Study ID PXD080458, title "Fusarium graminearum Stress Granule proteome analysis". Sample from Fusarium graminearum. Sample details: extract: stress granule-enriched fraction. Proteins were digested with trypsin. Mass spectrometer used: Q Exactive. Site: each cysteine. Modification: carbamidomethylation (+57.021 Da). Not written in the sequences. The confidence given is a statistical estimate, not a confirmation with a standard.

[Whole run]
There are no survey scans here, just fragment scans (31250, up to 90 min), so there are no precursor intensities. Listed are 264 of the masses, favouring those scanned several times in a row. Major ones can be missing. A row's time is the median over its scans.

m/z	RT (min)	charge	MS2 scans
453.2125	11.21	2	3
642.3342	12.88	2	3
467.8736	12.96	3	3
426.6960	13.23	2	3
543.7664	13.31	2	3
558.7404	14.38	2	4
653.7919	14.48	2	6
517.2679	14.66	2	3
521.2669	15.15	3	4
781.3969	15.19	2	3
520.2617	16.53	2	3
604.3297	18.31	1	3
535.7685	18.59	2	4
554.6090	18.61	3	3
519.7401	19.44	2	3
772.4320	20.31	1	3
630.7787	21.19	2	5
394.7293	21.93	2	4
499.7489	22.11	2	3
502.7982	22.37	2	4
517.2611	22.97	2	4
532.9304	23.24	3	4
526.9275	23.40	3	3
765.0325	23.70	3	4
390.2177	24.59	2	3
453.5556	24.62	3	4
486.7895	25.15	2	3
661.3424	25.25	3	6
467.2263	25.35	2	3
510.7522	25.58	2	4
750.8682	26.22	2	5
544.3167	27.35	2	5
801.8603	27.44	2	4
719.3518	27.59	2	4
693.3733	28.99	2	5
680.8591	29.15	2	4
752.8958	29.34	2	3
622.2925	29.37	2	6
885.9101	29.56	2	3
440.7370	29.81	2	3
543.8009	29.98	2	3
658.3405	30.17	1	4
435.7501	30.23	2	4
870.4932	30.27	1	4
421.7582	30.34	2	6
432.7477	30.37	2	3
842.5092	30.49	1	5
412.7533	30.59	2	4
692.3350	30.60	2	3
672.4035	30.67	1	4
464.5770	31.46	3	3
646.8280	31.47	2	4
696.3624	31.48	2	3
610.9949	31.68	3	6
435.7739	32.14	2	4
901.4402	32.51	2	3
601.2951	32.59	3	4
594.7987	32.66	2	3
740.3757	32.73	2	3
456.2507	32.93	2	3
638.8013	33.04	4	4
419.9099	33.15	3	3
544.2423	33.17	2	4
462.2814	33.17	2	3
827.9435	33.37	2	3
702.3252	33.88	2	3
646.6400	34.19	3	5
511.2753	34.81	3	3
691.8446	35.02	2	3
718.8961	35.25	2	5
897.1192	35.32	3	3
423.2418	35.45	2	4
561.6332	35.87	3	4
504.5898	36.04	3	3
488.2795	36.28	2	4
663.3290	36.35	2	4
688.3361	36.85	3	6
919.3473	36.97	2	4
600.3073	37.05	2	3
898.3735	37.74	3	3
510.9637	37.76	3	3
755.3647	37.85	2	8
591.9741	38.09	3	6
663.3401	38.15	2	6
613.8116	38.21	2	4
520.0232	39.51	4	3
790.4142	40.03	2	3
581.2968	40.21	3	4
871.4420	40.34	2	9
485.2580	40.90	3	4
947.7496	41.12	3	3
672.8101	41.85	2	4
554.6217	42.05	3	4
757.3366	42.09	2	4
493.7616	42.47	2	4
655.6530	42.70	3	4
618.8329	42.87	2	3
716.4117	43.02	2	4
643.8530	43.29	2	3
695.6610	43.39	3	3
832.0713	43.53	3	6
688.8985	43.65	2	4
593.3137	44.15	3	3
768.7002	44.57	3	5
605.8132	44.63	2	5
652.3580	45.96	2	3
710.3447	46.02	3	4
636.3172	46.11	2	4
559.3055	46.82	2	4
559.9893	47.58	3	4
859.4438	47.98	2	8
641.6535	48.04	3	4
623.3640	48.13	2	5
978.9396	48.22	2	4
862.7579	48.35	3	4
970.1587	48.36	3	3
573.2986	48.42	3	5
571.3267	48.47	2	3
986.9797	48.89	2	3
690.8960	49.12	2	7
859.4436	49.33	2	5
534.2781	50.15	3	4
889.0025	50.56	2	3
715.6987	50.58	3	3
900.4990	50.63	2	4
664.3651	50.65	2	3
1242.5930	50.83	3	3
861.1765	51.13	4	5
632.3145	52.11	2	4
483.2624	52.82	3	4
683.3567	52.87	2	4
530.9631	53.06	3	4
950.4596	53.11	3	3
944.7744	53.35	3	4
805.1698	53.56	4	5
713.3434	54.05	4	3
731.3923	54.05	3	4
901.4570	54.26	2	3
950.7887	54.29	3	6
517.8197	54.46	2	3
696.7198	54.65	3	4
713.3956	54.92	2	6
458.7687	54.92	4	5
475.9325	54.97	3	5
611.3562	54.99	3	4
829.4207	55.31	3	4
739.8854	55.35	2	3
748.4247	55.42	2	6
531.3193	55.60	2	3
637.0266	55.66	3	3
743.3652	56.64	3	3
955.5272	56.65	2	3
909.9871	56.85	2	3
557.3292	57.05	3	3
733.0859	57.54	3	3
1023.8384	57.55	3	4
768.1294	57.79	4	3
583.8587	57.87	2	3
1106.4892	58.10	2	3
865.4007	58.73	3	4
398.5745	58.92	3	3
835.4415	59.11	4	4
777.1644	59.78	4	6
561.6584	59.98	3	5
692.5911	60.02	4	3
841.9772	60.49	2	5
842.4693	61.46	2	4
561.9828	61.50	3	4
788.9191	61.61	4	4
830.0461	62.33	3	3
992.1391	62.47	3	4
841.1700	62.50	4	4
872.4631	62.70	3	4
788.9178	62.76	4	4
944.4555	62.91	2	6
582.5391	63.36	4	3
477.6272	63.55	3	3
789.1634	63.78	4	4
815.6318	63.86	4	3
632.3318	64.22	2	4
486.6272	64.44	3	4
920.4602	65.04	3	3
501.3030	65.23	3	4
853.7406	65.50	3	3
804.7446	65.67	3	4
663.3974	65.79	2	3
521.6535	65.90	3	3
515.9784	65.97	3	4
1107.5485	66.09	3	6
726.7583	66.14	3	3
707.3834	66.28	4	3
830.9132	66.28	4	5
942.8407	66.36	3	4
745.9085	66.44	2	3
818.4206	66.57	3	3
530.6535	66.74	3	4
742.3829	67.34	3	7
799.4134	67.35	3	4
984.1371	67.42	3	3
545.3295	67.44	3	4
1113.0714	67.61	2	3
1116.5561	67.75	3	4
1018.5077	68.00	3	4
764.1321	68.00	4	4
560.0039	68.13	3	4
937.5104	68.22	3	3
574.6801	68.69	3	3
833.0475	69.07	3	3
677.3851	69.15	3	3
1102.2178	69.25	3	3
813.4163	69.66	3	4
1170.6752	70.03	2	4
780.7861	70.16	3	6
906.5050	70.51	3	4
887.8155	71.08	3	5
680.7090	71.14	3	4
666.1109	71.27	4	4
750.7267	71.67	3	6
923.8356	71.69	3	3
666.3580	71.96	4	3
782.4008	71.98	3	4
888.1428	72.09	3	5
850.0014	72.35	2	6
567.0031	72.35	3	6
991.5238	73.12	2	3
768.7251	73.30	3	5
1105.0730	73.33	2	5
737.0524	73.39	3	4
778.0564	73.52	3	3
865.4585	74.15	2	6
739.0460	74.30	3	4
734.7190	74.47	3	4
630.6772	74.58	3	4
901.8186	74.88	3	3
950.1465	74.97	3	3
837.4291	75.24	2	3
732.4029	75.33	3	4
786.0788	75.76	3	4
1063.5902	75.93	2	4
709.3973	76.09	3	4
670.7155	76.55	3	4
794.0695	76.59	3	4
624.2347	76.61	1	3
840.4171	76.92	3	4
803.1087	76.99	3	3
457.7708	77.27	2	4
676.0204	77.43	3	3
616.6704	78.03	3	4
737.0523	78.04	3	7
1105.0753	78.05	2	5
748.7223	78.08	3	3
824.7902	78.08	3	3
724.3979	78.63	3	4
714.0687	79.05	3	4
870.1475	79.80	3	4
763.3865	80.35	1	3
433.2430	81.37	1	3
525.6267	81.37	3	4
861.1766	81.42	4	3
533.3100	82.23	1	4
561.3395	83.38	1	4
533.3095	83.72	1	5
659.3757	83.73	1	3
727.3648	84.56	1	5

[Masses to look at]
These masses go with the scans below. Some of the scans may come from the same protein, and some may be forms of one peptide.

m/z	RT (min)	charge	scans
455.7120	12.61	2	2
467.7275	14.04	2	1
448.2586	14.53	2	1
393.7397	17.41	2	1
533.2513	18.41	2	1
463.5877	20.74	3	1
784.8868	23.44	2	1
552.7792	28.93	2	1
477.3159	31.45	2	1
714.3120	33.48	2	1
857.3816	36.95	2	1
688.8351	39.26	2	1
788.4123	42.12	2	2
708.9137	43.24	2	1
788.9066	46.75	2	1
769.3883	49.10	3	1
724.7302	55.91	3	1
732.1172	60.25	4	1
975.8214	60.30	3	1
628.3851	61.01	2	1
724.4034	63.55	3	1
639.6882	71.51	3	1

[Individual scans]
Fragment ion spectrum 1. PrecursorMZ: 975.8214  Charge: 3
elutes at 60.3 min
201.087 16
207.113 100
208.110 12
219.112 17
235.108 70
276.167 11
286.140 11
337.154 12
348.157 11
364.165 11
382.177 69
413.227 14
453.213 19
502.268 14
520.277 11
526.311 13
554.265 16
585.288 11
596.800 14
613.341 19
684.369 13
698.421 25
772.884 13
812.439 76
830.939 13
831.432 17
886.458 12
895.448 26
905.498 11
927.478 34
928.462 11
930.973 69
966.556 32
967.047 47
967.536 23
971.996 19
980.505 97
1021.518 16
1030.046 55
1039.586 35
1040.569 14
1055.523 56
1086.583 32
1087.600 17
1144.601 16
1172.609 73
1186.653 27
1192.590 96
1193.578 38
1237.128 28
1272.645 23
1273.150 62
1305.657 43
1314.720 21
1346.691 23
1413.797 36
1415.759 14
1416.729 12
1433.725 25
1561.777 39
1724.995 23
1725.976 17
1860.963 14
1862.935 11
Suggested sequence: SFFAEGDLVVAEVQQLHQDGAASLHTR 99%
From: Uncharacterized protein (FUG_LOCUS179057, A0A2H3H330, Gibberella zeae)
Interpreted peaks: 201.087: internal-AE | 207.113: y3++ | 219.112: internal-FA | 235.108: b2 | 276.167: y2 | 286.140: internal-GDL | 348.157: internal-FAE | 364.165: b3-H2O | 382.177: b3 | 413.227: y3 | 453.213: b4 | 526.311: y4 | 596.800: y11++ | 613.341: y5 | 772.884: y14-NH3++ | 812.439: y8 | 830.939: y15++ | 886.458: y16-H2O++ | 895.448: y16++ | 927.478: y9 | 930.973: y17++ | 971.996: y18-NH3++ | 980.505: y18++ | 1021.518: y19-NH3++ | 1030.046: y19++ | 1055.523: y10 | 1086.583: y20++ | 1172.609: y22++ | 1192.590: y11 | 1237.128: y23++ | 1272.645: y24++ | 1273.150: y24++ M+1 | 1305.657: y12 | 1433.725: y13 | 1561.777: y14

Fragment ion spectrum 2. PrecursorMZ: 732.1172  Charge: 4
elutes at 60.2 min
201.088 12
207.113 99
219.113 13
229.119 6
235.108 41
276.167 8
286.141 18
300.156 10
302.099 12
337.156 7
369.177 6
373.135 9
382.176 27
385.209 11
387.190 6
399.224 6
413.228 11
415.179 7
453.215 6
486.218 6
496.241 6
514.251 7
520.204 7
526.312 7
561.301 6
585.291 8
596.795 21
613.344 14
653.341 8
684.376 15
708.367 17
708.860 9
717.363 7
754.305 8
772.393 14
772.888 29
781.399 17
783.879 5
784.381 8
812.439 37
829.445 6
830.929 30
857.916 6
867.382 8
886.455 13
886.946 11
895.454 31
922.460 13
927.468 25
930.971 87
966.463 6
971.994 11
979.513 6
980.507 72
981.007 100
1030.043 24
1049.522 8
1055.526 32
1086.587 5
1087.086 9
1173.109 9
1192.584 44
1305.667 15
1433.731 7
Same neutral mass as scan 1, at another charge and at about the same time. The peaks in common include scan 1's y12, y13, y15++, y16++, y17++, y18++, y19++ and y20++.
Suggested sequence: SFFAEGDLVVAEVQQLHQDGAASLHTR 99%
From: Uncharacterized protein (FUG_LOCUS179057, A0A2H3H330, Gibberella zeae)
Interpreted peaks: 201.088: internal-AE | 219.113: internal-FA | 229.119: internal-DL | 235.108: b2 | 276.167: y2 | 286.141: internal-GDL | 300.156: internal-VAE | 302.099: internal-EGD | 373.135: internal-AEGD | 382.176: b3 | 385.209: internal-GDLV | 399.224: internal-VVAE | 413.228: y3 | 453.215: b4 | 526.312: y4 | 596.795: y11++ | 613.344: y5 | 653.341: y12++ | 684.376: y6 | 708.367: y13-H2O++ | 708.860: y13-NH3++ | 717.363: y13++ | 754.305: b7 | 772.393: y14-H2O++ | 772.888: y14-NH3++ | 781.399: y14++ | 812.439: y8 | 830.929: y15++ | 867.382: b8 | 886.455: y16-H2O++ | 886.946: y16-NH3++ | 895.454: y16++ | 922.460: y17-NH3++ | 927.468: y9 | 930.971: y17++ | 966.463: b9 | 971.994: y18-NH3++ | 980.507: y18++ | 981.007: y18++ M+1 | 1030.043: y19++ | 1055.526: y10 | 1086.587: y20++ | 1087.086: y20++ M+1 | 1192.584: y11 | 1305.667: y12 | 1433.731: y13

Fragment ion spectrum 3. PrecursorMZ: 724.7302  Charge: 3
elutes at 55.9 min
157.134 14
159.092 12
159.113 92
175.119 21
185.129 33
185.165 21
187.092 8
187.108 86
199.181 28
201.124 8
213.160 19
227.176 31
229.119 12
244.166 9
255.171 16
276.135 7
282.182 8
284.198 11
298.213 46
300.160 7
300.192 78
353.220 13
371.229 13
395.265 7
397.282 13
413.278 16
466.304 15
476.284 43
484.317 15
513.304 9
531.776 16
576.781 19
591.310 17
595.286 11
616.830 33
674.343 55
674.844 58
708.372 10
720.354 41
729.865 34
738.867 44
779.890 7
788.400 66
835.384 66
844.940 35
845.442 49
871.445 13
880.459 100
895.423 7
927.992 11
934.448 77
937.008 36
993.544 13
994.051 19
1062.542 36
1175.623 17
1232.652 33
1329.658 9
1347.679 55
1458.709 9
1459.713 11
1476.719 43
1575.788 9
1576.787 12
Suggested sequence: SVILALVEN[Deamidated]GLKVDEDTVTR 99%
From: Uncharacterized protein (FUG_LOCUS179057, A0A2H3H330, Gibberella zeae)
Interpreted peaks: 157.134: internal-LA-CO | 159.113: a2 | 175.119: y1 | 185.129: internal-LA | 185.165: internal-VI-CO | 187.108: b2 | 199.181: internal-IL-CO | 201.124: internal-TV | 213.160: internal-VI | 227.176: internal-IL | 229.119: internal-VE | 282.182: b3-H2O | 284.198: internal-ALV | 298.213: internal-ILA | 300.192: b3 | 395.265: b4-H2O | 397.282: internal-VILA | 413.278: b4 | 466.304: b5-H2O | 476.284: y4 | 484.317: b5 | 531.776: y9++ | 591.310: y5 | 616.830: y11++ | 674.343: y12++ | 674.844: y12++ M+1 | 720.354: y6 | 729.865: y13-H2O++ | 738.867: y13++ | 779.890: y14-NH3++ | 788.400: y14++ | 835.384: y7 | 844.940: y15++ | 845.442: y15++ M+1 | 880.459: y16++ | 927.992: y17-H2O++ | 934.448: y8 | 937.008: y17++ | 993.544: y18++ | 994.051: y18++ M+1 | 1062.542: y9 | 1175.623: y10 | 1232.652: y11 | 1329.658: y12-H2O | 1347.679: y12 | 1458.709: y13-H2O | 1459.713: y13-H2O M+1 | 1476.719: y13 | 1575.788: y14 | 1576.787: y14 M+1

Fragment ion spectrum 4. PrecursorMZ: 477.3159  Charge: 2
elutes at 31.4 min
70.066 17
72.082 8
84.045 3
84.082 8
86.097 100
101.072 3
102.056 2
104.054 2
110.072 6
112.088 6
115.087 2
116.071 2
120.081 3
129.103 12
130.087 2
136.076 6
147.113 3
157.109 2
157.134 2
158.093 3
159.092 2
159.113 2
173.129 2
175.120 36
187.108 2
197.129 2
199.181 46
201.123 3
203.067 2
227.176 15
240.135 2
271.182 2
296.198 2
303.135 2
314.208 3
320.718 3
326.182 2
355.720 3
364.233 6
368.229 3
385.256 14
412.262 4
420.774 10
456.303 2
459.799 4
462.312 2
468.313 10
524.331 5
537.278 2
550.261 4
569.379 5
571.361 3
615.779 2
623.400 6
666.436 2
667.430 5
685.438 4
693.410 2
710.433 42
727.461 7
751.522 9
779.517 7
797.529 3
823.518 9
Suggested sequence: LLSVRPLR 99%
From: Uncharacterized protein (FUG_LOCUS179057, A0A2H3H330, Gibberella zeae)
Interpreted peaks: 70.066: imm(P) | 72.082: imm(V) | 86.097: imm(L/I) | 112.088: imm(R-NH3) | 157.109: y1-H2O | 158.093: y1-NH3 | 159.113: internal-SV-CO | 173.129: internal-LS-CO | 175.120: y1 | 187.108: internal-SV | 199.181: a2 | 201.123: internal-LS | 227.176: b2 | 271.182: y4++ | 296.198: b3-H2O | 314.208: b3 | 320.718: y5++ | 355.720: y6-NH3++ | 364.233: y6++ | 368.229: y3-NH3 | 385.256: y3 | 412.262: y7-NH3++ | 420.774: y7++ | 468.313: parent-H2O++ | 524.331: y4-NH3 | 569.379: b5 | 623.400: y5-NH3 | 666.436: b6 | 710.433: y6-NH3 | 727.461: y6 | 751.522: a7 | 779.517: b7 | 823.518: y7-NH3

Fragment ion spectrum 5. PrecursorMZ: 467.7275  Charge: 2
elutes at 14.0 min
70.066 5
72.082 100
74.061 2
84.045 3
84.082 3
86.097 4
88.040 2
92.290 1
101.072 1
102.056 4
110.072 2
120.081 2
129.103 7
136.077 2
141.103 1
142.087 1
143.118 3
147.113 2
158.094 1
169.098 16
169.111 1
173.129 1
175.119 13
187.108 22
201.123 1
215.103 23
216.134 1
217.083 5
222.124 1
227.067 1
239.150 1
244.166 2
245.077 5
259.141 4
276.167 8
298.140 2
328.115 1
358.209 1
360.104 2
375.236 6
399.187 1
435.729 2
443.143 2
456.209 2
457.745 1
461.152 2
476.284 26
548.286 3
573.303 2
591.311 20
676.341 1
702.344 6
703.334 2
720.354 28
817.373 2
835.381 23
Relative to scan 3, this peptide measures about 1237.73 Da lighter. Recurring here: that scan's y1, y4, y5, y6 and y7.
Suggested sequence: VDEDTVTR 99%
From: Uncharacterized protein (FUG_LOCUS179057, A0A2H3H330, Gibberella zeae)
Interpreted peaks: 72.082: imm(V) | 74.061: imm(T) | 84.045: imm(E-H2O) | 88.040: imm(D) | 102.056: imm(E) | 158.094: y1-NH3 | 173.129: internal-TV-CO | 175.119: y1 | 187.108: a2 | 201.123: internal-TV | 215.103: b2 | 217.083: internal-DT | 227.067: internal-DE-H2O | 245.077: internal-DE | 259.141: y2-NH3 | 276.167: y2 | 358.209: y3-NH3 | 360.104: internal-DED | 375.236: y3 | 461.152: internal-DEDT | 476.284: y4 | 573.303: y5-H2O | 591.311: y5 | 702.344: y6-H2O | 703.334: y6-NH3 | 720.354: y6 | 817.373: y7-H2O | 835.381: y7

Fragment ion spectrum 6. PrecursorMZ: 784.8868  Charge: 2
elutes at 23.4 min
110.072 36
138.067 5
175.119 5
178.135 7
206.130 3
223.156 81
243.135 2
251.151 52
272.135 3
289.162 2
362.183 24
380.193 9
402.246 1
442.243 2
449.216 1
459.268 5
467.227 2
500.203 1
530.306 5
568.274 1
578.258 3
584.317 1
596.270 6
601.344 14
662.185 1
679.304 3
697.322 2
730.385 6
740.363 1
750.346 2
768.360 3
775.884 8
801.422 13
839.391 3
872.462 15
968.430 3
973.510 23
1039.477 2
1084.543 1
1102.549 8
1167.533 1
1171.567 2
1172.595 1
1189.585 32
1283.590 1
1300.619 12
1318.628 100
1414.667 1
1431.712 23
Suggested sequence: HIESETAAEAAGINR 99%
From: Uncharacterized protein (FUG_LOCUS179057, A0A2H3H330, Gibberella zeae)
Interpreted peaks: 110.072: imm(H) | 175.119: y1 | 223.156: a2 | 243.135: internal-IE | 251.151: b2 | 272.135: y2-NH3 | 289.162: y2 | 362.183: b3-H2O | 380.193: b3 | 402.246: y3 | 442.243: y4-NH3 | 449.216: b4-H2O | 459.268: y4 | 467.227: b4 | 530.306: y5 | 568.274: a5 | 578.258: b5-H2O | 584.317: y6-NH3 | 596.270: b5 | 601.344: y6 | 679.304: b6-H2O | 697.322: b6 | 730.385: y7 | 740.363: a7 | 750.346: b7-H2O | 768.360: b7 | 775.884: parent-H2O++ | 801.422: y8 | 839.391: b8 | 872.462: y9 | 968.430: b9 | 973.510: y10 | 1039.477: b10 | 1084.543: y11-H2O | 1102.549: y11 | 1167.533: b12 | 1171.567: y12-H2O | 1189.585: y12 | 1300.619: y13-H2O | 1318.628: y13 | 1431.712: y14

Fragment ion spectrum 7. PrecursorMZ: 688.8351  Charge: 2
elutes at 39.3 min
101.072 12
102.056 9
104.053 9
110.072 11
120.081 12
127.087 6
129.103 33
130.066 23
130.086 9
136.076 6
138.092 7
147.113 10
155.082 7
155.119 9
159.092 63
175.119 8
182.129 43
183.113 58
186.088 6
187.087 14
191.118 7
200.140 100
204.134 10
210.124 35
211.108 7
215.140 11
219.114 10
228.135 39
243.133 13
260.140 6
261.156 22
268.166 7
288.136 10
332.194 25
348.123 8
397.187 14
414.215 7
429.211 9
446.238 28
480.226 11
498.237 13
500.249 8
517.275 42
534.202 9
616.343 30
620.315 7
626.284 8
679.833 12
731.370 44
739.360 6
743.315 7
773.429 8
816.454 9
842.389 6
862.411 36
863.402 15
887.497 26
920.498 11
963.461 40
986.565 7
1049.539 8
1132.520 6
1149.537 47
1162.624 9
Suggested sequence: QVWTMDVANAGGK 99%
From: Uncharacterized protein (FUG_LOCUS179057, A0A2H3H330, Gibberella zeae)
Interpreted peaks: 101.072: a1 | 104.053: imm(M) | 129.103: y1-H2O | 130.086: y1-NH3 | 147.113: y1 | 159.092: imm(W) | 186.088: internal-AN | 200.140: a2 | 204.134: y2 | 210.124: b2-H2O | 211.108: b2-NH3 | 228.135: b2 | 260.140: internal-WT-CO | 261.156: y3 | 288.136: internal-WT | 332.194: y4 | 348.123: internal-TMD | 397.187: b3-NH3 | 414.215: b3 | 429.211: y5-NH3 | 446.238: y5 | 498.237: b4-NH3 | 500.249: y6-NH3 | 517.275: y6 | 534.202: internal-WTMD | 616.343: y7 | 679.833: parent-H2O++ | 731.370: y8 | 743.315: b6-H2O | 842.389: b7-H2O | 862.411: y9 | 963.461: y10 | 1132.520: y11-NH3 | 1149.537: y11

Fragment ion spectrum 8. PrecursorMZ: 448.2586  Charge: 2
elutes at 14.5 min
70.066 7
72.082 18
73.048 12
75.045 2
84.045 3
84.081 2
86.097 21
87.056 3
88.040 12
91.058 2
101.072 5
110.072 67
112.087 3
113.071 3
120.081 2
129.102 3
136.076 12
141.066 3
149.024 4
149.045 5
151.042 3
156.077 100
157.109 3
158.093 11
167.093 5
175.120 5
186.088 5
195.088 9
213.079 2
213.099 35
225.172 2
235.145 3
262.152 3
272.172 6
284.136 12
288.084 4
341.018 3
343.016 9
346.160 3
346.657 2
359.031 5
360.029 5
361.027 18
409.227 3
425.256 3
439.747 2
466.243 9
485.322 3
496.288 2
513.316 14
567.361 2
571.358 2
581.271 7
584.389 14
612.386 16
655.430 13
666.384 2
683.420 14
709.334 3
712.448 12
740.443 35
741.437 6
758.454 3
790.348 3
Suggested sequence: RLATAVAGH 99%
From: Uncharacterized protein (FUG_LOCUS179057, A0A2H3H330, Gibberella zeae)
Interpreted peaks: 72.082: imm(V) | 86.097: imm(L/I) | 110.072: imm(H) | 112.087: imm(R-NH3) | 156.077: y1 | 195.088: y2-H2O | 213.099: y2 | 284.136: y3 | 425.256: b4-NH3 | 439.747: parent-NH3++ | 485.322: a5 | 496.288: b5-NH3 | 513.316: b5 | 584.389: a6 | 612.386: b6 | 655.430: a7 | 683.420: b7 | 712.448: a8 | 740.443: b8

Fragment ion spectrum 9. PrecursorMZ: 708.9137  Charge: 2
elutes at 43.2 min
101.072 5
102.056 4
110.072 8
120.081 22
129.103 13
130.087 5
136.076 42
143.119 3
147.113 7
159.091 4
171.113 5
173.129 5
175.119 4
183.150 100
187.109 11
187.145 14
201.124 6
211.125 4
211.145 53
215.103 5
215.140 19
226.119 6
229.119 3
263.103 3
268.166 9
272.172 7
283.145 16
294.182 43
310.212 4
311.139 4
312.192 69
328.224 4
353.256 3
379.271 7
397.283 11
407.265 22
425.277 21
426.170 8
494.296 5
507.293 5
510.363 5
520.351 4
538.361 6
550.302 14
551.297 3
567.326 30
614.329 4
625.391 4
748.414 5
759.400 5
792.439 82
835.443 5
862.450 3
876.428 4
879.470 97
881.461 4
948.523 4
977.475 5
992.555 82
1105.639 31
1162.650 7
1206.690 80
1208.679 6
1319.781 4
Suggested sequence: PITILSPQPPTPR 99%
From: Uncharacterized protein (FUG_LOCUS179057, A0A2H3H330, Gibberella zeae)
Interpreted peaks: 101.072: imm(Q) | 173.129: internal-LS-CO | 175.119: y1 | 183.150: a2 | 187.145: internal-IT-CO | 201.124: internal-LS | 211.145: b2 | 215.140: internal-IT | 226.119: internal-PQ | 272.172: y2 | 294.182: b3-H2O | 310.212: internal-ITI-H2O | 312.192: b3 | 328.224: internal-ITI | 397.283: a4 | 407.265: b4-H2O | 425.277: b4 | 510.363: a5 | 520.351: b5-H2O | 538.361: b5 | 550.302: y5-NH3 | 567.326: y5 | 625.391: b6 | 792.439: y7 | 862.450: y8-NH3 | 879.470: y8 | 992.555: y9 | 1105.639: y10 | 1206.690: y11 | 1319.781: y12

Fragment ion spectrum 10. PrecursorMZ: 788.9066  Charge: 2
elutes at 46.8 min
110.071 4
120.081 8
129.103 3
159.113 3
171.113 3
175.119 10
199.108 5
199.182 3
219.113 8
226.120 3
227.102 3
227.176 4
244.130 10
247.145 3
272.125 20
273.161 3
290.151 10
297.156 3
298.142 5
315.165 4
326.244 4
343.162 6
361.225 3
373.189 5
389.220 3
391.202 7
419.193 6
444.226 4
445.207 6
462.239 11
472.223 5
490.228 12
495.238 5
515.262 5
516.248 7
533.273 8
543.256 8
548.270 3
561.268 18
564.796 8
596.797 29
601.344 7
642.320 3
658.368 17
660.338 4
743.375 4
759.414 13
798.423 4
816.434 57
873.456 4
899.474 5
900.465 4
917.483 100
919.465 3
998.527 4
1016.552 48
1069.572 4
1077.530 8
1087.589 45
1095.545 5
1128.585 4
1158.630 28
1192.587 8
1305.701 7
Suggested sequence: N[Deamidated]GVFAAVTGTGGGGGVVR 99%
From: Uncharacterized protein (FUG_LOCUS179057, A0A2H3H330, Gibberella zeae)
Interpreted peaks: 120.081: imm(F) | 171.113: internal-AV | 175.119: y1 | 219.113: internal-FA | 244.130: a3 | 247.145: internal-VF | 272.125: b3 | 290.151: internal-FAA | 389.220: internal-VFAA | 391.202: a4 | 419.193: b4 | 462.239: a5 | 472.223: b5-H2O | 490.228: b5 | 533.273: a6 | 543.256: b6-H2O | 561.268: b6 | 601.344: y7 | 642.320: b7-H2O | 658.368: y8 | 660.338: b7 | 743.375: b8-H2O | 759.414: y9 | 798.423: y10-H2O | 816.434: y10 | 899.474: y11-H2O | 900.465: y11-NH3 | 917.483: y11 | 1016.552: y12 | 1069.572: y13-H2O | 1087.589: y13 | 1158.630: y14 | 1305.701: y15

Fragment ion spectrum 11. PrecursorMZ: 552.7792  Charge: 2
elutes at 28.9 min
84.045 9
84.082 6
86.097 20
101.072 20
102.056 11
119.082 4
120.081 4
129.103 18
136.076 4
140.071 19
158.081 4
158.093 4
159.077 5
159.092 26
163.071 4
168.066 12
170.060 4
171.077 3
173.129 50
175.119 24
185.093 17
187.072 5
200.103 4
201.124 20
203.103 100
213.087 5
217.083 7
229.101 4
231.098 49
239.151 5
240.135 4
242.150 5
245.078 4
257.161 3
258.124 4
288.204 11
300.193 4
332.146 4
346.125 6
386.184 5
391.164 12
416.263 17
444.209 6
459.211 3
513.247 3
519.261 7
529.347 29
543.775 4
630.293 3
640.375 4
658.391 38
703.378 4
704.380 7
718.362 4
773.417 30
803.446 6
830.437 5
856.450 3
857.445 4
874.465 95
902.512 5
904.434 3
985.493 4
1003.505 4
Suggested sequence: TETDELQIR 99%
From: Uncharacterized protein (FUG_LOCUS179057, A0A2H3H330, Gibberella zeae)
Interpreted peaks: 84.045: imm(E-H2O) | 86.097: imm(L/I) | 101.072: imm(Q) | 102.056: imm(E) | 158.093: y1-NH3 | 175.119: y1 | 203.103: a2 | 213.087: b2-H2O | 217.083: internal-TD | 231.098: b2 | 242.150: internal-LQ | 245.078: internal-DE | 288.204: y2 | 332.146: b3 | 346.125: internal-ETD | 416.263: y3 | 459.211: internal-TDEL | 529.347: y4 | 543.775: parent-H2O++ | 640.375: y5-H2O | 658.391: y5 | 773.417: y6 | 856.450: y7-H2O | 857.445: y7-NH3 | 874.465: y7 | 985.493: y8-H2O | 1003.505: y8

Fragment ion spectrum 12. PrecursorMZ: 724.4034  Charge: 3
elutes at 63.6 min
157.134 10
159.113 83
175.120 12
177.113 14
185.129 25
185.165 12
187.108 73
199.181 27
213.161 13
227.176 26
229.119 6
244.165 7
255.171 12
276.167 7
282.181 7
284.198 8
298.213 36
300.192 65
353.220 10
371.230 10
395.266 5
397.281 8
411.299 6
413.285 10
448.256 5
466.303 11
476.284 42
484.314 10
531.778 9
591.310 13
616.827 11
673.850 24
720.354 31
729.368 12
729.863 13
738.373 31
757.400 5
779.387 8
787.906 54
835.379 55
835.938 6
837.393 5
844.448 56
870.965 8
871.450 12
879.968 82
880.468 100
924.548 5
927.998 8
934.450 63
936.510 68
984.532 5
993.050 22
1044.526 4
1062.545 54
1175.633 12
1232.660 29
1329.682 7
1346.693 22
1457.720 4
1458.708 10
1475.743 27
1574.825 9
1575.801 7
Relative to scan 3, the neutral mass is about 0.98 Da lighter. Shared peaks include scan 3's y6, y7, y8, y9, y9++, y10, y11 and y11++. Moved by the same mass, divided by the ion's charge: scan 3's y12 to 1346.693, y12++ to 673.850, y13 to 1475.743, y13++ to 738.373, y14++ to 787.906.
Suggested sequence: SVILALVENGLKVDEDTVTR 99%
From: Uncharacterized protein (FUG_LOCUS179057, A0A2H3H330, Gibberella zeae)
Interpreted peaks: 157.134: internal-LA-CO | 159.113: a2 | 175.120: y1 | 185.129: internal-LA | 185.165: internal-VI-CO | 187.108: b2 | 199.181: internal-IL-CO | 213.161: internal-VI | 227.176: internal-IL | 229.119: internal-VE | 276.167: y2 | 282.181: b3-H2O | 284.198: internal-ALV | 298.213: internal-ILA | 300.192: b3 | 395.266: b4-H2O | 397.281: internal-VILA | 411.299: internal-ILAL | 466.303: b5-H2O | 476.284: y4 | 484.314: b5 | 531.778: y9++ | 591.310: y5 | 616.827: y11++ | 673.850: y12++ | 720.354: y6 | 729.368: y13-H2O++ | 729.863: y13-NH3++ | 738.373: y13++ | 779.387: y14-NH3++ | 787.906: y14++ | 835.379: y7 | 835.938: y15-NH3++ | 844.448: y15++ | 870.965: y16-H2O++ | 871.450: y16-NH3++ | 879.968: y16++ | 880.468: y16++ M+1 | 927.998: y17-NH3++ | 934.450: y8 | 936.510: y17++ | 984.532: y18-NH3++ | 993.050: y18++ | 1044.526: y9-H2O | 1062.545: y9 | 1175.633: y10 | 1232.660: y11 | 1346.693: y12 | 1457.720: y13-H2O | 1458.708: y13-NH3 | 1475.743: y13

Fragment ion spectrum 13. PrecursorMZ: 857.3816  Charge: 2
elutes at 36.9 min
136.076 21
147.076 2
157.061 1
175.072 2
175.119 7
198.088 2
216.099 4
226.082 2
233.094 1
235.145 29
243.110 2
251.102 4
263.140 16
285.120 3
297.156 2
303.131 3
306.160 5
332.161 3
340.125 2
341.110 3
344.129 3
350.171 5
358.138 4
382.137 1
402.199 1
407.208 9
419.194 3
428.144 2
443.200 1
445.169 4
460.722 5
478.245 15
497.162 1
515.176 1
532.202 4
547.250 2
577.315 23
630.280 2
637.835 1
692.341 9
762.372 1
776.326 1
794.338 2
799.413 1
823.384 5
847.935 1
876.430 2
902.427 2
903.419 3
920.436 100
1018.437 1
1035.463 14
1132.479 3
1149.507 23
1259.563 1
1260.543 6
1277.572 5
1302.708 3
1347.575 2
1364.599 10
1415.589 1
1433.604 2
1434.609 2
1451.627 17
Suggested sequence: VYSSQNDPMDVATMR 99%
From: Uncharacterized protein (FUG_LOCUS179057, A0A2H3H330, Gibberella zeae)
Interpreted peaks: 136.076: imm(Y) | 147.076: internal-SS-CO | 157.061: internal-SS-H2O | 175.072: internal-SS | 175.119: y1 | 198.088: internal-SQ-H2O | 216.099: internal-SQ | 233.094: internal-TM | 235.145: a2 | 243.110: internal-QN | 251.102: internal-YS | 263.140: b2 | 285.120: internal-SSQ-H2O | 303.131: internal-SSQ | 306.160: y2 | 332.161: b3-H2O | 344.129: internal-DPM | 350.171: b3 | 358.138: internal-QND | 407.208: y3 | 419.194: b4-H2O | 443.200: internal-PMDV | 445.169: internal-SQND | 460.722: y8++ | 478.245: y4 | 547.250: b5-H2O | 577.315: y5 | 630.280: y11-H2O++ | 692.341: y6 | 776.326: b7-H2O | 794.338: b7 | 823.384: y7 | 902.427: y8-H2O | 920.436: y8 | 1018.437: y9-NH3 | 1035.463: y9 | 1132.479: y10-NH3 | 1149.507: y10 | 1259.563: y11-H2O | 1260.543: y11-NH3 | 1277.572: y11 | 1347.575: y12-NH3 | 1364.599: y12 | 1434.609: y13-NH3 | 1451.627: y13

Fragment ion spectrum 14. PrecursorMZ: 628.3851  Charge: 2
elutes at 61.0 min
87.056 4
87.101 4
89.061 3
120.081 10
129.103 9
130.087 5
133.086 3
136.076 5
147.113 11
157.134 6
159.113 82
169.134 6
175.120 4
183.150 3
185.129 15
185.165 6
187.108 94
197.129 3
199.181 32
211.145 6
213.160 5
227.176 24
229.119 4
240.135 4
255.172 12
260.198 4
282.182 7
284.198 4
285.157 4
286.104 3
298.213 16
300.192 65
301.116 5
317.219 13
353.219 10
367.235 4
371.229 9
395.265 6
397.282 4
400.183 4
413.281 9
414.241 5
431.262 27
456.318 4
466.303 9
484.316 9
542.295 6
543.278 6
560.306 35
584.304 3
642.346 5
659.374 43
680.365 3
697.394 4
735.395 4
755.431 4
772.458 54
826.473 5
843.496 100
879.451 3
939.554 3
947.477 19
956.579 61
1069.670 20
Relative to scan 12, the neutral mass is about 915.43 Da lighter. The peaks in common include that scan's b2, b3 and b5. Shifted by that mass: scan 12's y9 to 147.113 (y1 here), y10 to 260.198 (y2 here), y11 to 317.219 (y3 here), y12 to 431.262 (y4 here), y13 to 560.306 (y5 here).
Suggested sequence: SVILALVENGLK 99%
From: Uncharacterized protein (FUG_LOCUS179057, A0A2H3H330, Gibberella zeae)
Interpreted peaks: 87.056: imm(N) | 129.103: y1-H2O | 130.087: y1-NH3 | 147.113: y1 | 157.134: internal-LA-CO | 159.113: a2 | 185.129: internal-LA | 185.165: internal-VI-CO | 187.108: b2 | 199.181: internal-IL-CO | 213.160: internal-VI | 227.176: internal-IL | 229.119: internal-VE | 260.198: y2 | 282.182: b3-H2O | 284.198: internal-ALV | 285.157: internal-NGL | 298.213: internal-ILA | 300.192: b3 | 301.116: internal-ENG | 317.219: y3 | 395.265: b4-H2O | 397.282: internal-VILA | 400.183: internal-VENG | 413.281: b4 | 431.262: y4 | 456.318: a5 | 466.303: b5-H2O | 484.316: b5 | 542.295: y5-H2O | 543.278: y5-NH3 | 560.306: y5 | 642.346: y6-NH3 | 659.374: y6 | 755.431: y7-NH3 | 772.458: y7 | 826.473: y8-NH3 | 843.496: y8 | 939.554: b9 | 956.579: y9 | 1069.670: y10

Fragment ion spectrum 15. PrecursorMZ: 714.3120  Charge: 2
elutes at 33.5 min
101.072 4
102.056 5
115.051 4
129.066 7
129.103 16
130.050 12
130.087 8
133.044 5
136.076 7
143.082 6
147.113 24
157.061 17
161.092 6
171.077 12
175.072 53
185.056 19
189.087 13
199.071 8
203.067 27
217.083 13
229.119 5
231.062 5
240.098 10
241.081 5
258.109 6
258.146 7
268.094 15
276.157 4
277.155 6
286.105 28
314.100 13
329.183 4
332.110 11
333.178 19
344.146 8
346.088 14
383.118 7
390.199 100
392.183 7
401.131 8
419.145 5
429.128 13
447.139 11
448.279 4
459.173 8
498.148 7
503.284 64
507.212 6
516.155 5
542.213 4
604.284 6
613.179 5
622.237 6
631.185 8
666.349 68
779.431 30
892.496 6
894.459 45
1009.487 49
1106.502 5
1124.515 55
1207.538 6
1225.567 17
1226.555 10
Suggested sequence: DSTDDDLYLGGEK 99%
From: Uncharacterized protein (FUG_LOCUS179057, A0A2H3H330, Gibberella zeae)
Interpreted peaks: 102.056: imm(E) | 115.051: internal-GG | 129.103: y1-H2O | 130.087: y1-NH3 | 136.076: imm(Y) | 147.113: y1 | 161.092: internal-ST-CO | 171.077: internal-ST-H2O | 175.072: a2 | 185.056: b2-H2O | 189.087: internal-ST | 199.071: internal-TD-H2O | 203.067: b2 | 217.083: internal-TD | 229.119: internal-DL | 231.062: internal-DD | 258.146: y2-H2O | 276.157: y2 | 277.155: internal-LY | 286.105: b3-H2O | 314.100: internal-TDD-H2O | 332.110: internal-TDD | 333.178: y3 | 344.146: internal-DDL | 346.088: internal-DDD | 390.199: y4 | 392.183: internal-DLY | 401.131: b4-H2O | 419.145: b4 | 447.139: internal-TDDD | 459.173: internal-DDDL | 503.284: y5 | 507.212: internal-DDLY | 516.155: b5-H2O | 604.284: y11-H2O++ | 631.185: b6-H2O | 666.349: y6 | 779.431: y7 | 894.459: y8 | 1009.487: y9 | 1106.502: y10-H2O | 1124.515: y10 | 1225.567: y11

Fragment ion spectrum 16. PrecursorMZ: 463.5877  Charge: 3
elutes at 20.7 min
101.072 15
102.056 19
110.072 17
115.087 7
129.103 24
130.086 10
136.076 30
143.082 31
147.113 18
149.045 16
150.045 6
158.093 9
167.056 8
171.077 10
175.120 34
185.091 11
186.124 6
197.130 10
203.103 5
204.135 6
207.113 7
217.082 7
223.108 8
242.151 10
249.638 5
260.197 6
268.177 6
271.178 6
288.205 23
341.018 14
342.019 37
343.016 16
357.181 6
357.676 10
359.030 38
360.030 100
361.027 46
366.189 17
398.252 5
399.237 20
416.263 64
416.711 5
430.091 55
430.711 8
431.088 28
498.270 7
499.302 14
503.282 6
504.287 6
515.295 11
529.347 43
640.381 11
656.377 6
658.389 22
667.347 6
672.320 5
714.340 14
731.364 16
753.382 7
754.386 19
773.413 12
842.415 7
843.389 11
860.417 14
Relative to scan 11, this peptide measures about 284.20 Da heavier. Recurring here: scan 11's y1, y2, y3, y4, y5 and y6. Shifted by that mass: scan 11's b2 to 515.295 (b4 here).
Suggested sequence: KRTETDELQIR 99%
From: Uncharacterized protein (FUG_LOCUS179057, A0A2H3H330, Gibberella zeae)
Interpreted peaks: 101.072: imm(Q) | 102.056: imm(E) | 158.093: y1-NH3 | 175.120: y1 | 249.638: b4-NH3++ | 268.177: b2-NH3 | 271.178: y2-NH3 | 288.205: y2 | 357.181: b6-H2O++ | 357.676: b6-NH3++ | 366.189: b6++ | 398.252: y3-H2O | 399.237: y3-NH3 | 416.263: y3 | 430.711: b7++ | 498.270: b4-NH3 | 515.295: b4 | 529.347: y4 | 640.381: y5-H2O | 658.389: y5 | 714.340: b6-NH3 | 731.364: b6 | 773.413: y6 | 843.389: b7-NH3 | 860.417: b7

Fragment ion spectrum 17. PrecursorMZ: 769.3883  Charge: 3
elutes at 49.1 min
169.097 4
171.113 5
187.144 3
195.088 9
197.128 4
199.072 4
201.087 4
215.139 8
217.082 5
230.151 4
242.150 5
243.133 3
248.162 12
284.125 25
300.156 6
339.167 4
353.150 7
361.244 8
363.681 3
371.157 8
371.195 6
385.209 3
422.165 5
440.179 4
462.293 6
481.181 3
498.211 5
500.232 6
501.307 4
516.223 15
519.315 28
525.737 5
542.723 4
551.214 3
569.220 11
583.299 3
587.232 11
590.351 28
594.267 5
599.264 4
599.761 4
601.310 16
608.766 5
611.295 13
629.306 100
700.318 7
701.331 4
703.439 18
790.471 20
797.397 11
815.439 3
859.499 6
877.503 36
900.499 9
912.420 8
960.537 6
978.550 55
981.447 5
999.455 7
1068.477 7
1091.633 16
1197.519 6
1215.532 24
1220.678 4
Suggested sequence: GHGTYIPADSSEITSSLAGTLTK 99%
From: Uncharacterized protein (FUG_LOCUS179057, A0A2H3H330, Gibberella zeae)
Interpreted peaks: 169.097: internal-PA | 187.144: internal-IT-CO | 195.088: b2 | 197.128: internal-IT-H2O | 199.072: internal-SE-H2O | 215.139: internal-IT | 217.082: internal-SE | 230.151: y2-H2O | 242.150: internal-LAG | 243.133: internal-EI | 248.162: y2 | 284.125: internal-PAD | 361.244: y3 | 363.681: b7++ | 371.157: internal-PADS | 462.293: y4 | 498.211: b5-H2O | 500.232: b10++ | 501.307: y5-H2O | 516.223: b5 | 519.315: y5 | 587.232: internal-PADSSE | 590.351: y6 | 599.264: b12-H2O++ | 599.761: b12-H2O++ M+1 | 601.310: a6 | 611.295: b6-H2O | 629.306: b6 | 703.439: y7 | 790.471: y8 | 797.397: b8 | 859.499: y9-H2O | 877.503: y9 | 912.420: b9 | 960.537: y10-H2O | 978.550: y10 | 981.447: b10-H2O | 999.455: b10 | 1068.477: b11-H2O | 1091.633: y11 | 1197.519: b12-H2O | 1215.532: b12 | 1220.678: y12

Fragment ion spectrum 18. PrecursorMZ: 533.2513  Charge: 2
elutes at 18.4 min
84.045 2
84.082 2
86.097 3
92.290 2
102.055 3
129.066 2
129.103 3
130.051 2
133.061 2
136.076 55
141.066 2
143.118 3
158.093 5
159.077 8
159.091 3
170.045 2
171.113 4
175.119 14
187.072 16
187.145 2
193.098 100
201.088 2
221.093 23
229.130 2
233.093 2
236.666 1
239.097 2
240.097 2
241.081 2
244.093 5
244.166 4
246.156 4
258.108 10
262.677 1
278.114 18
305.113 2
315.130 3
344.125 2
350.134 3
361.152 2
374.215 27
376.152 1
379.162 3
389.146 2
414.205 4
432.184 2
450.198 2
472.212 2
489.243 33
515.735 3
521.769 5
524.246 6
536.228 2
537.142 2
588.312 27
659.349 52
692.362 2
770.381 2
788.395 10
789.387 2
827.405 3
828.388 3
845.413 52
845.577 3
Suggested sequence: GYGEAVDQAR 99%
From: Uncharacterized protein (FUG_LOCUS179057, A0A2H3H330, Gibberella zeae)
Interpreted peaks: 84.045: imm(E-H2O) | 102.055: imm(E) | 136.076: imm(Y) | 143.118: internal-AV-CO | 158.093: y1-NH3 | 159.077: internal-GE-CO | 171.113: internal-AV | 175.119: y1 | 187.072: internal-GE | 193.098: a2 | 201.088: internal-EA | 221.093: b2 | 229.130: y2-NH3 | 240.097: internal-GEA-H2O | 244.093: internal-DQ | 246.156: y2 | 258.108: internal-GEA | 278.114: b3 | 315.130: internal-DQA | 350.134: internal-YGE | 374.215: y3 | 389.146: b4-H2O | 414.205: y8-H2O++ | 472.212: y4-NH3 | 489.243: y4 | 524.246: parent-H2O++ | 588.312: y5 | 659.349: y6 | 770.381: y7-H2O | 788.395: y7 | 827.405: y8-H2O | 828.388: y8-NH3 | 845.413: y8

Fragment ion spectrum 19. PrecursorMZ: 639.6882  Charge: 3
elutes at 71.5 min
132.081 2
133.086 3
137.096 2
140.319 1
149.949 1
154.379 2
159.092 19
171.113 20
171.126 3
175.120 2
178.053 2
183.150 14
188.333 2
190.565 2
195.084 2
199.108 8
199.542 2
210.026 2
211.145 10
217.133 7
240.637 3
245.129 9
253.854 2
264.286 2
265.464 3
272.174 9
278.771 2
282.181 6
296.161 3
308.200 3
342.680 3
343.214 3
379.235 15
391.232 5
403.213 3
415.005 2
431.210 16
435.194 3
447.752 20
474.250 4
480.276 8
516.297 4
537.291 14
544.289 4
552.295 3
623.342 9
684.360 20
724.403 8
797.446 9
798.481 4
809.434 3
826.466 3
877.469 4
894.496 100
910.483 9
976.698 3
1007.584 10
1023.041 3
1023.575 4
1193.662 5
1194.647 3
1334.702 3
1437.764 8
Suggested sequence: TPPLAPFWIPLFGHAPR 99%
From: Uncharacterized protein (FUG_LOCUS562323, A0A2H3H9F8, Gibberella zeae)
Interpreted peaks: 159.092: imm(W) | 171.113: a2 | 175.120: y1 | 183.150: internal-PL-CO | 199.108: b2 | 211.145: internal-PL | 217.133: internal-PF-CO | 240.637: y4++ | 245.129: internal-PF | 272.174: y2 | 282.181: internal-PLA | 296.161: b3 | 308.200: internal-PPL | 342.680: y6++ | 343.214: y3 | 379.235: internal-PPLA | 391.232: b4-H2O | 431.210: internal-PFW | 447.752: y8++ | 480.276: b5 | 537.291: y5 | 552.295: internal-PLFGH | 684.360: y6 | 724.403: b7 | 797.446: y7 | 877.469: y8-NH3 | 894.496: y8 | 910.483: b8 | 1007.584: y9 | 1023.575: b9 | 1193.662: y10 | 1437.764: y12

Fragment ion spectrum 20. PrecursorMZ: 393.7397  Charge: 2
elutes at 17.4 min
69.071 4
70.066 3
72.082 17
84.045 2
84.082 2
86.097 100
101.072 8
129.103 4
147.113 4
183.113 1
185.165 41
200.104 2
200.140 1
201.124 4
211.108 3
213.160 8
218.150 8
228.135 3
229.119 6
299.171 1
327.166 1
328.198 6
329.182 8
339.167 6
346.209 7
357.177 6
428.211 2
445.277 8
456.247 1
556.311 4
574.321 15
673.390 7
Suggested sequence: IVEVQAK 99%
From: Uncharacterized protein (FUG_LOCUS179057, A0A2H3H330, Gibberella zeae)
Interpreted peaks: 72.082: imm(V) | 84.045: imm(E-H2O) | 84.082: imm(K-NH3) | 86.097: imm(L/I) | 101.072: imm(Q) | 129.103: y1-H2O | 147.113: y1 | 185.165: a2 | 200.104: internal-QA | 200.140: y2-H2O | 201.124: y2-NH3 | 211.108: internal-VE-H2O | 213.160: b2 | 218.150: y2 | 228.135: internal-VQ | 229.119: internal-VE | 299.171: internal-VQA | 328.198: y3-H2O | 329.182: y3-NH3 | 339.167: internal-EVQ-H2O | 346.209: y3 | 357.177: internal-EVQ | 445.277: y4 | 456.247: internal-VEVQ | 556.311: y5-H2O | 574.321: y5 | 673.390: y6

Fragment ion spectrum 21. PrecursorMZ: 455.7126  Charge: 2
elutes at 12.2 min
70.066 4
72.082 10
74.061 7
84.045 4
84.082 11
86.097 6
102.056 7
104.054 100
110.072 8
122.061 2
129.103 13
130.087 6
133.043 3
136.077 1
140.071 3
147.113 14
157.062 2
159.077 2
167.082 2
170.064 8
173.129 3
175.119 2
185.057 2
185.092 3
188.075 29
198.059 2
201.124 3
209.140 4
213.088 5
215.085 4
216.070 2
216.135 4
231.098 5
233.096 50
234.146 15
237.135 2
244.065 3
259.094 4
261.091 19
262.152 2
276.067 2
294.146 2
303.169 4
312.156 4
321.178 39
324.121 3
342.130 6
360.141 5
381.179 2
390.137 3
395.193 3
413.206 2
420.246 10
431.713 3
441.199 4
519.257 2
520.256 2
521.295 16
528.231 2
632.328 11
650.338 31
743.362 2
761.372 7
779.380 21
Suggested sequence: MEETVSSK 99%
From: Uncharacterized protein (FUG_LOCUS179057, A0A2H3H330, Gibberella zeae)
Interpreted peaks: 72.082: imm(V) | 74.061: imm(T) | 84.045: imm(E-H2O) | 84.082: imm(K-NH3) | 102.056: imm(E) | 104.054: imm(M) | 129.103: y1-H2O | 130.087: y1-NH3 | 147.113: y1 | 173.129: internal-TV-CO | 201.124: internal-TV | 213.088: internal-ET-H2O | 216.135: y2-H2O | 231.098: internal-ET | 233.096: a2 | 234.146: y2 | 259.094: internal-EE | 261.091: b2 | 303.169: y3-H2O | 321.178: y3 | 342.130: internal-EET-H2O | 360.141: internal-EET | 390.137: b3 | 420.246: y4 | 521.295: y5 | 632.328: y6-H2O | 650.338: y6 | 761.372: y7-H2O | 779.380: y7

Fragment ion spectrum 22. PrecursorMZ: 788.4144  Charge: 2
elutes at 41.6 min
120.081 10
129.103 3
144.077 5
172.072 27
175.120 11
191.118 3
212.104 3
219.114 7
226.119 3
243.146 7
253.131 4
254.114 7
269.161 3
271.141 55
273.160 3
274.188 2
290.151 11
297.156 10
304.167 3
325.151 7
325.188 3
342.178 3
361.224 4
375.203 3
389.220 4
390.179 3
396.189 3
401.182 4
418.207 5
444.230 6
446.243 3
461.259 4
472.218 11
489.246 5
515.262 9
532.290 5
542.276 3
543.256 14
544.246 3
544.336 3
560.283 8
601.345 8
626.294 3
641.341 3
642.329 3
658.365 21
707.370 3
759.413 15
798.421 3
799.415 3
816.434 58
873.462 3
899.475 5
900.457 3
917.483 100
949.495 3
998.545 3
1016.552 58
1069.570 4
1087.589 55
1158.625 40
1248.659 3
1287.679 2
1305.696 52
Against scan 10, the neutral mass is about 0.98 Da lighter. Recurring here: scan 10's y8, y9, y10, y11, y12, y13, y14 and y15. Shifted by that mass: scan 10's b3 to 271.141, b4 to 418.207, b5 to 489.246, b6 to 560.283.
Suggested sequence: NGVFAAVTGTGGGGGVVR 99%
From: Uncharacterized protein (FUG_LOCUS179057, A0A2H3H330, Gibberella zeae)
Interpreted peaks: 120.081: imm(F) | 144.077: a2 | 172.072: b2 | 175.120: y1 | 191.118: internal-FA-CO | 219.114: internal-FA | 243.146: a3 | 253.131: b3-H2O | 254.114: b3-NH3 | 271.141: b3 | 274.188: y2 | 290.151: internal-FAA | 304.167: internal-GVF | 375.203: internal-GVFA | 389.220: internal-VFAA | 401.182: b4-NH3 | 418.207: b4 | 472.218: b5-NH3 | 489.246: b5 | 532.290: a6 | 542.276: b6-H2O | 543.256: b6-NH3 | 560.283: b6 | 601.345: y7 | 641.341: b7-H2O | 642.329: b7-NH3 | 658.365: y8 | 759.413: y9 | 798.421: y10-H2O | 799.415: b9-H2O | 816.434: y10 | 899.475: y11-H2O | 900.457: b10-H2O | 917.483: y11 | 998.545: y12-H2O | 1016.552: y12 | 1069.570: y13-H2O | 1087.589: y13 | 1158.625: y14 | 1287.679: y15-H2O | 1305.696: y15

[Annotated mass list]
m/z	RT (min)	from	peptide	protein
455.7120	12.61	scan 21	MEETVSSK	Uncharacterized protein (A0A2H3H330)
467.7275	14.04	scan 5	VDEDTVTR	Uncharacterized protein (A0A2H3H330)
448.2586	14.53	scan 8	RLATAVAGH	Uncharacterized protein (A0A2H3H330)
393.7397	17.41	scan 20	IVEVQAK	Uncharacterized protein (A0A2H3H330)
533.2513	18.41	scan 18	GYGEAVDQAR	Uncharacterized protein (A0A2H3H330)
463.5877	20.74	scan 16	KRTETDELQIR	Uncharacterized protein (A0A2H3H330)
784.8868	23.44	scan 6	HIESETAAEAAGINR	Uncharacterized protein (A0A2H3H330)
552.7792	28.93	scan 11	TETDELQIR	Uncharacterized protein (A0A2H3H330)
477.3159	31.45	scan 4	LLSVRPLR	Uncharacterized protein (A0A2H3H330)
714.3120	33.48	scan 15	DSTDDDLYLGGEK	Uncharacterized protein (A0A2H3H330)
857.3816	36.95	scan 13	VYSSQNDPMDVATMR	Uncharacterized protein (A0A2H3H330)
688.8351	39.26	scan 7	QVWTMDVANAGGK	Uncharacterized protein (A0A2H3H330)
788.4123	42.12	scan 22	NGVFAAVTGTGGGGGVVR	Uncharacterized protein (A0A2H3H330)
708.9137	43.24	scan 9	PITILSPQPPTPR	Uncharacterized protein (A0A2H3H330)
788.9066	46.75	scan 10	N[Deamidated]GVFAAVTGTGGGGGVVR	Uncharacterized protein (A0A2H3H330)
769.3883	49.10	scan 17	GHGTYIPADSSEITSSLAGTLTK	Uncharacterized protein (A0A2H3H330)
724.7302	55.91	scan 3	SVILALVEN[Deamidated]GLKVDEDTVTR	Uncharacterized protein (A0A2H3H330)
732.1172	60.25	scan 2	SFFAEGDLVVAEVQQLHQDGAASLHTR	Uncharacterized protein (A0A2H3H330)
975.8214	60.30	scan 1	SFFAEGDLVVAEVQQLHQDGAASLHTR	Uncharacterized protein (A0A2H3H330)
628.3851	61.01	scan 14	SVILALVENGLK	Uncharacterized protein (A0A2H3H330)
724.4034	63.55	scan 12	SVILALVENGLKVDEDTVTR	Uncharacterized protein (A0A2H3H330)
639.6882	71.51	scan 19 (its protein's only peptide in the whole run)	TPPLAPFWIPLFGHAPR	Uncharacterized protein (A0A2H3H9F8) (rests on one peptide)

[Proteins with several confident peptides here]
- Scans 1, 2, 3, 4, 5, 6, 7, 8, 9, 10, 11, 12, 13, 14, 15, 16, 17, 18, 20, 21 and 22: 18 peptides of Uncharacterized protein (FUG_LOCUS179057, A0A2H3H330, Gibberella zeae). These scans cover residues 2-14, 57-79, 83-90, 105-111, 139-176, 185-202, 206-218, 234-271, 278-320 and 323-331 of its 331 residues.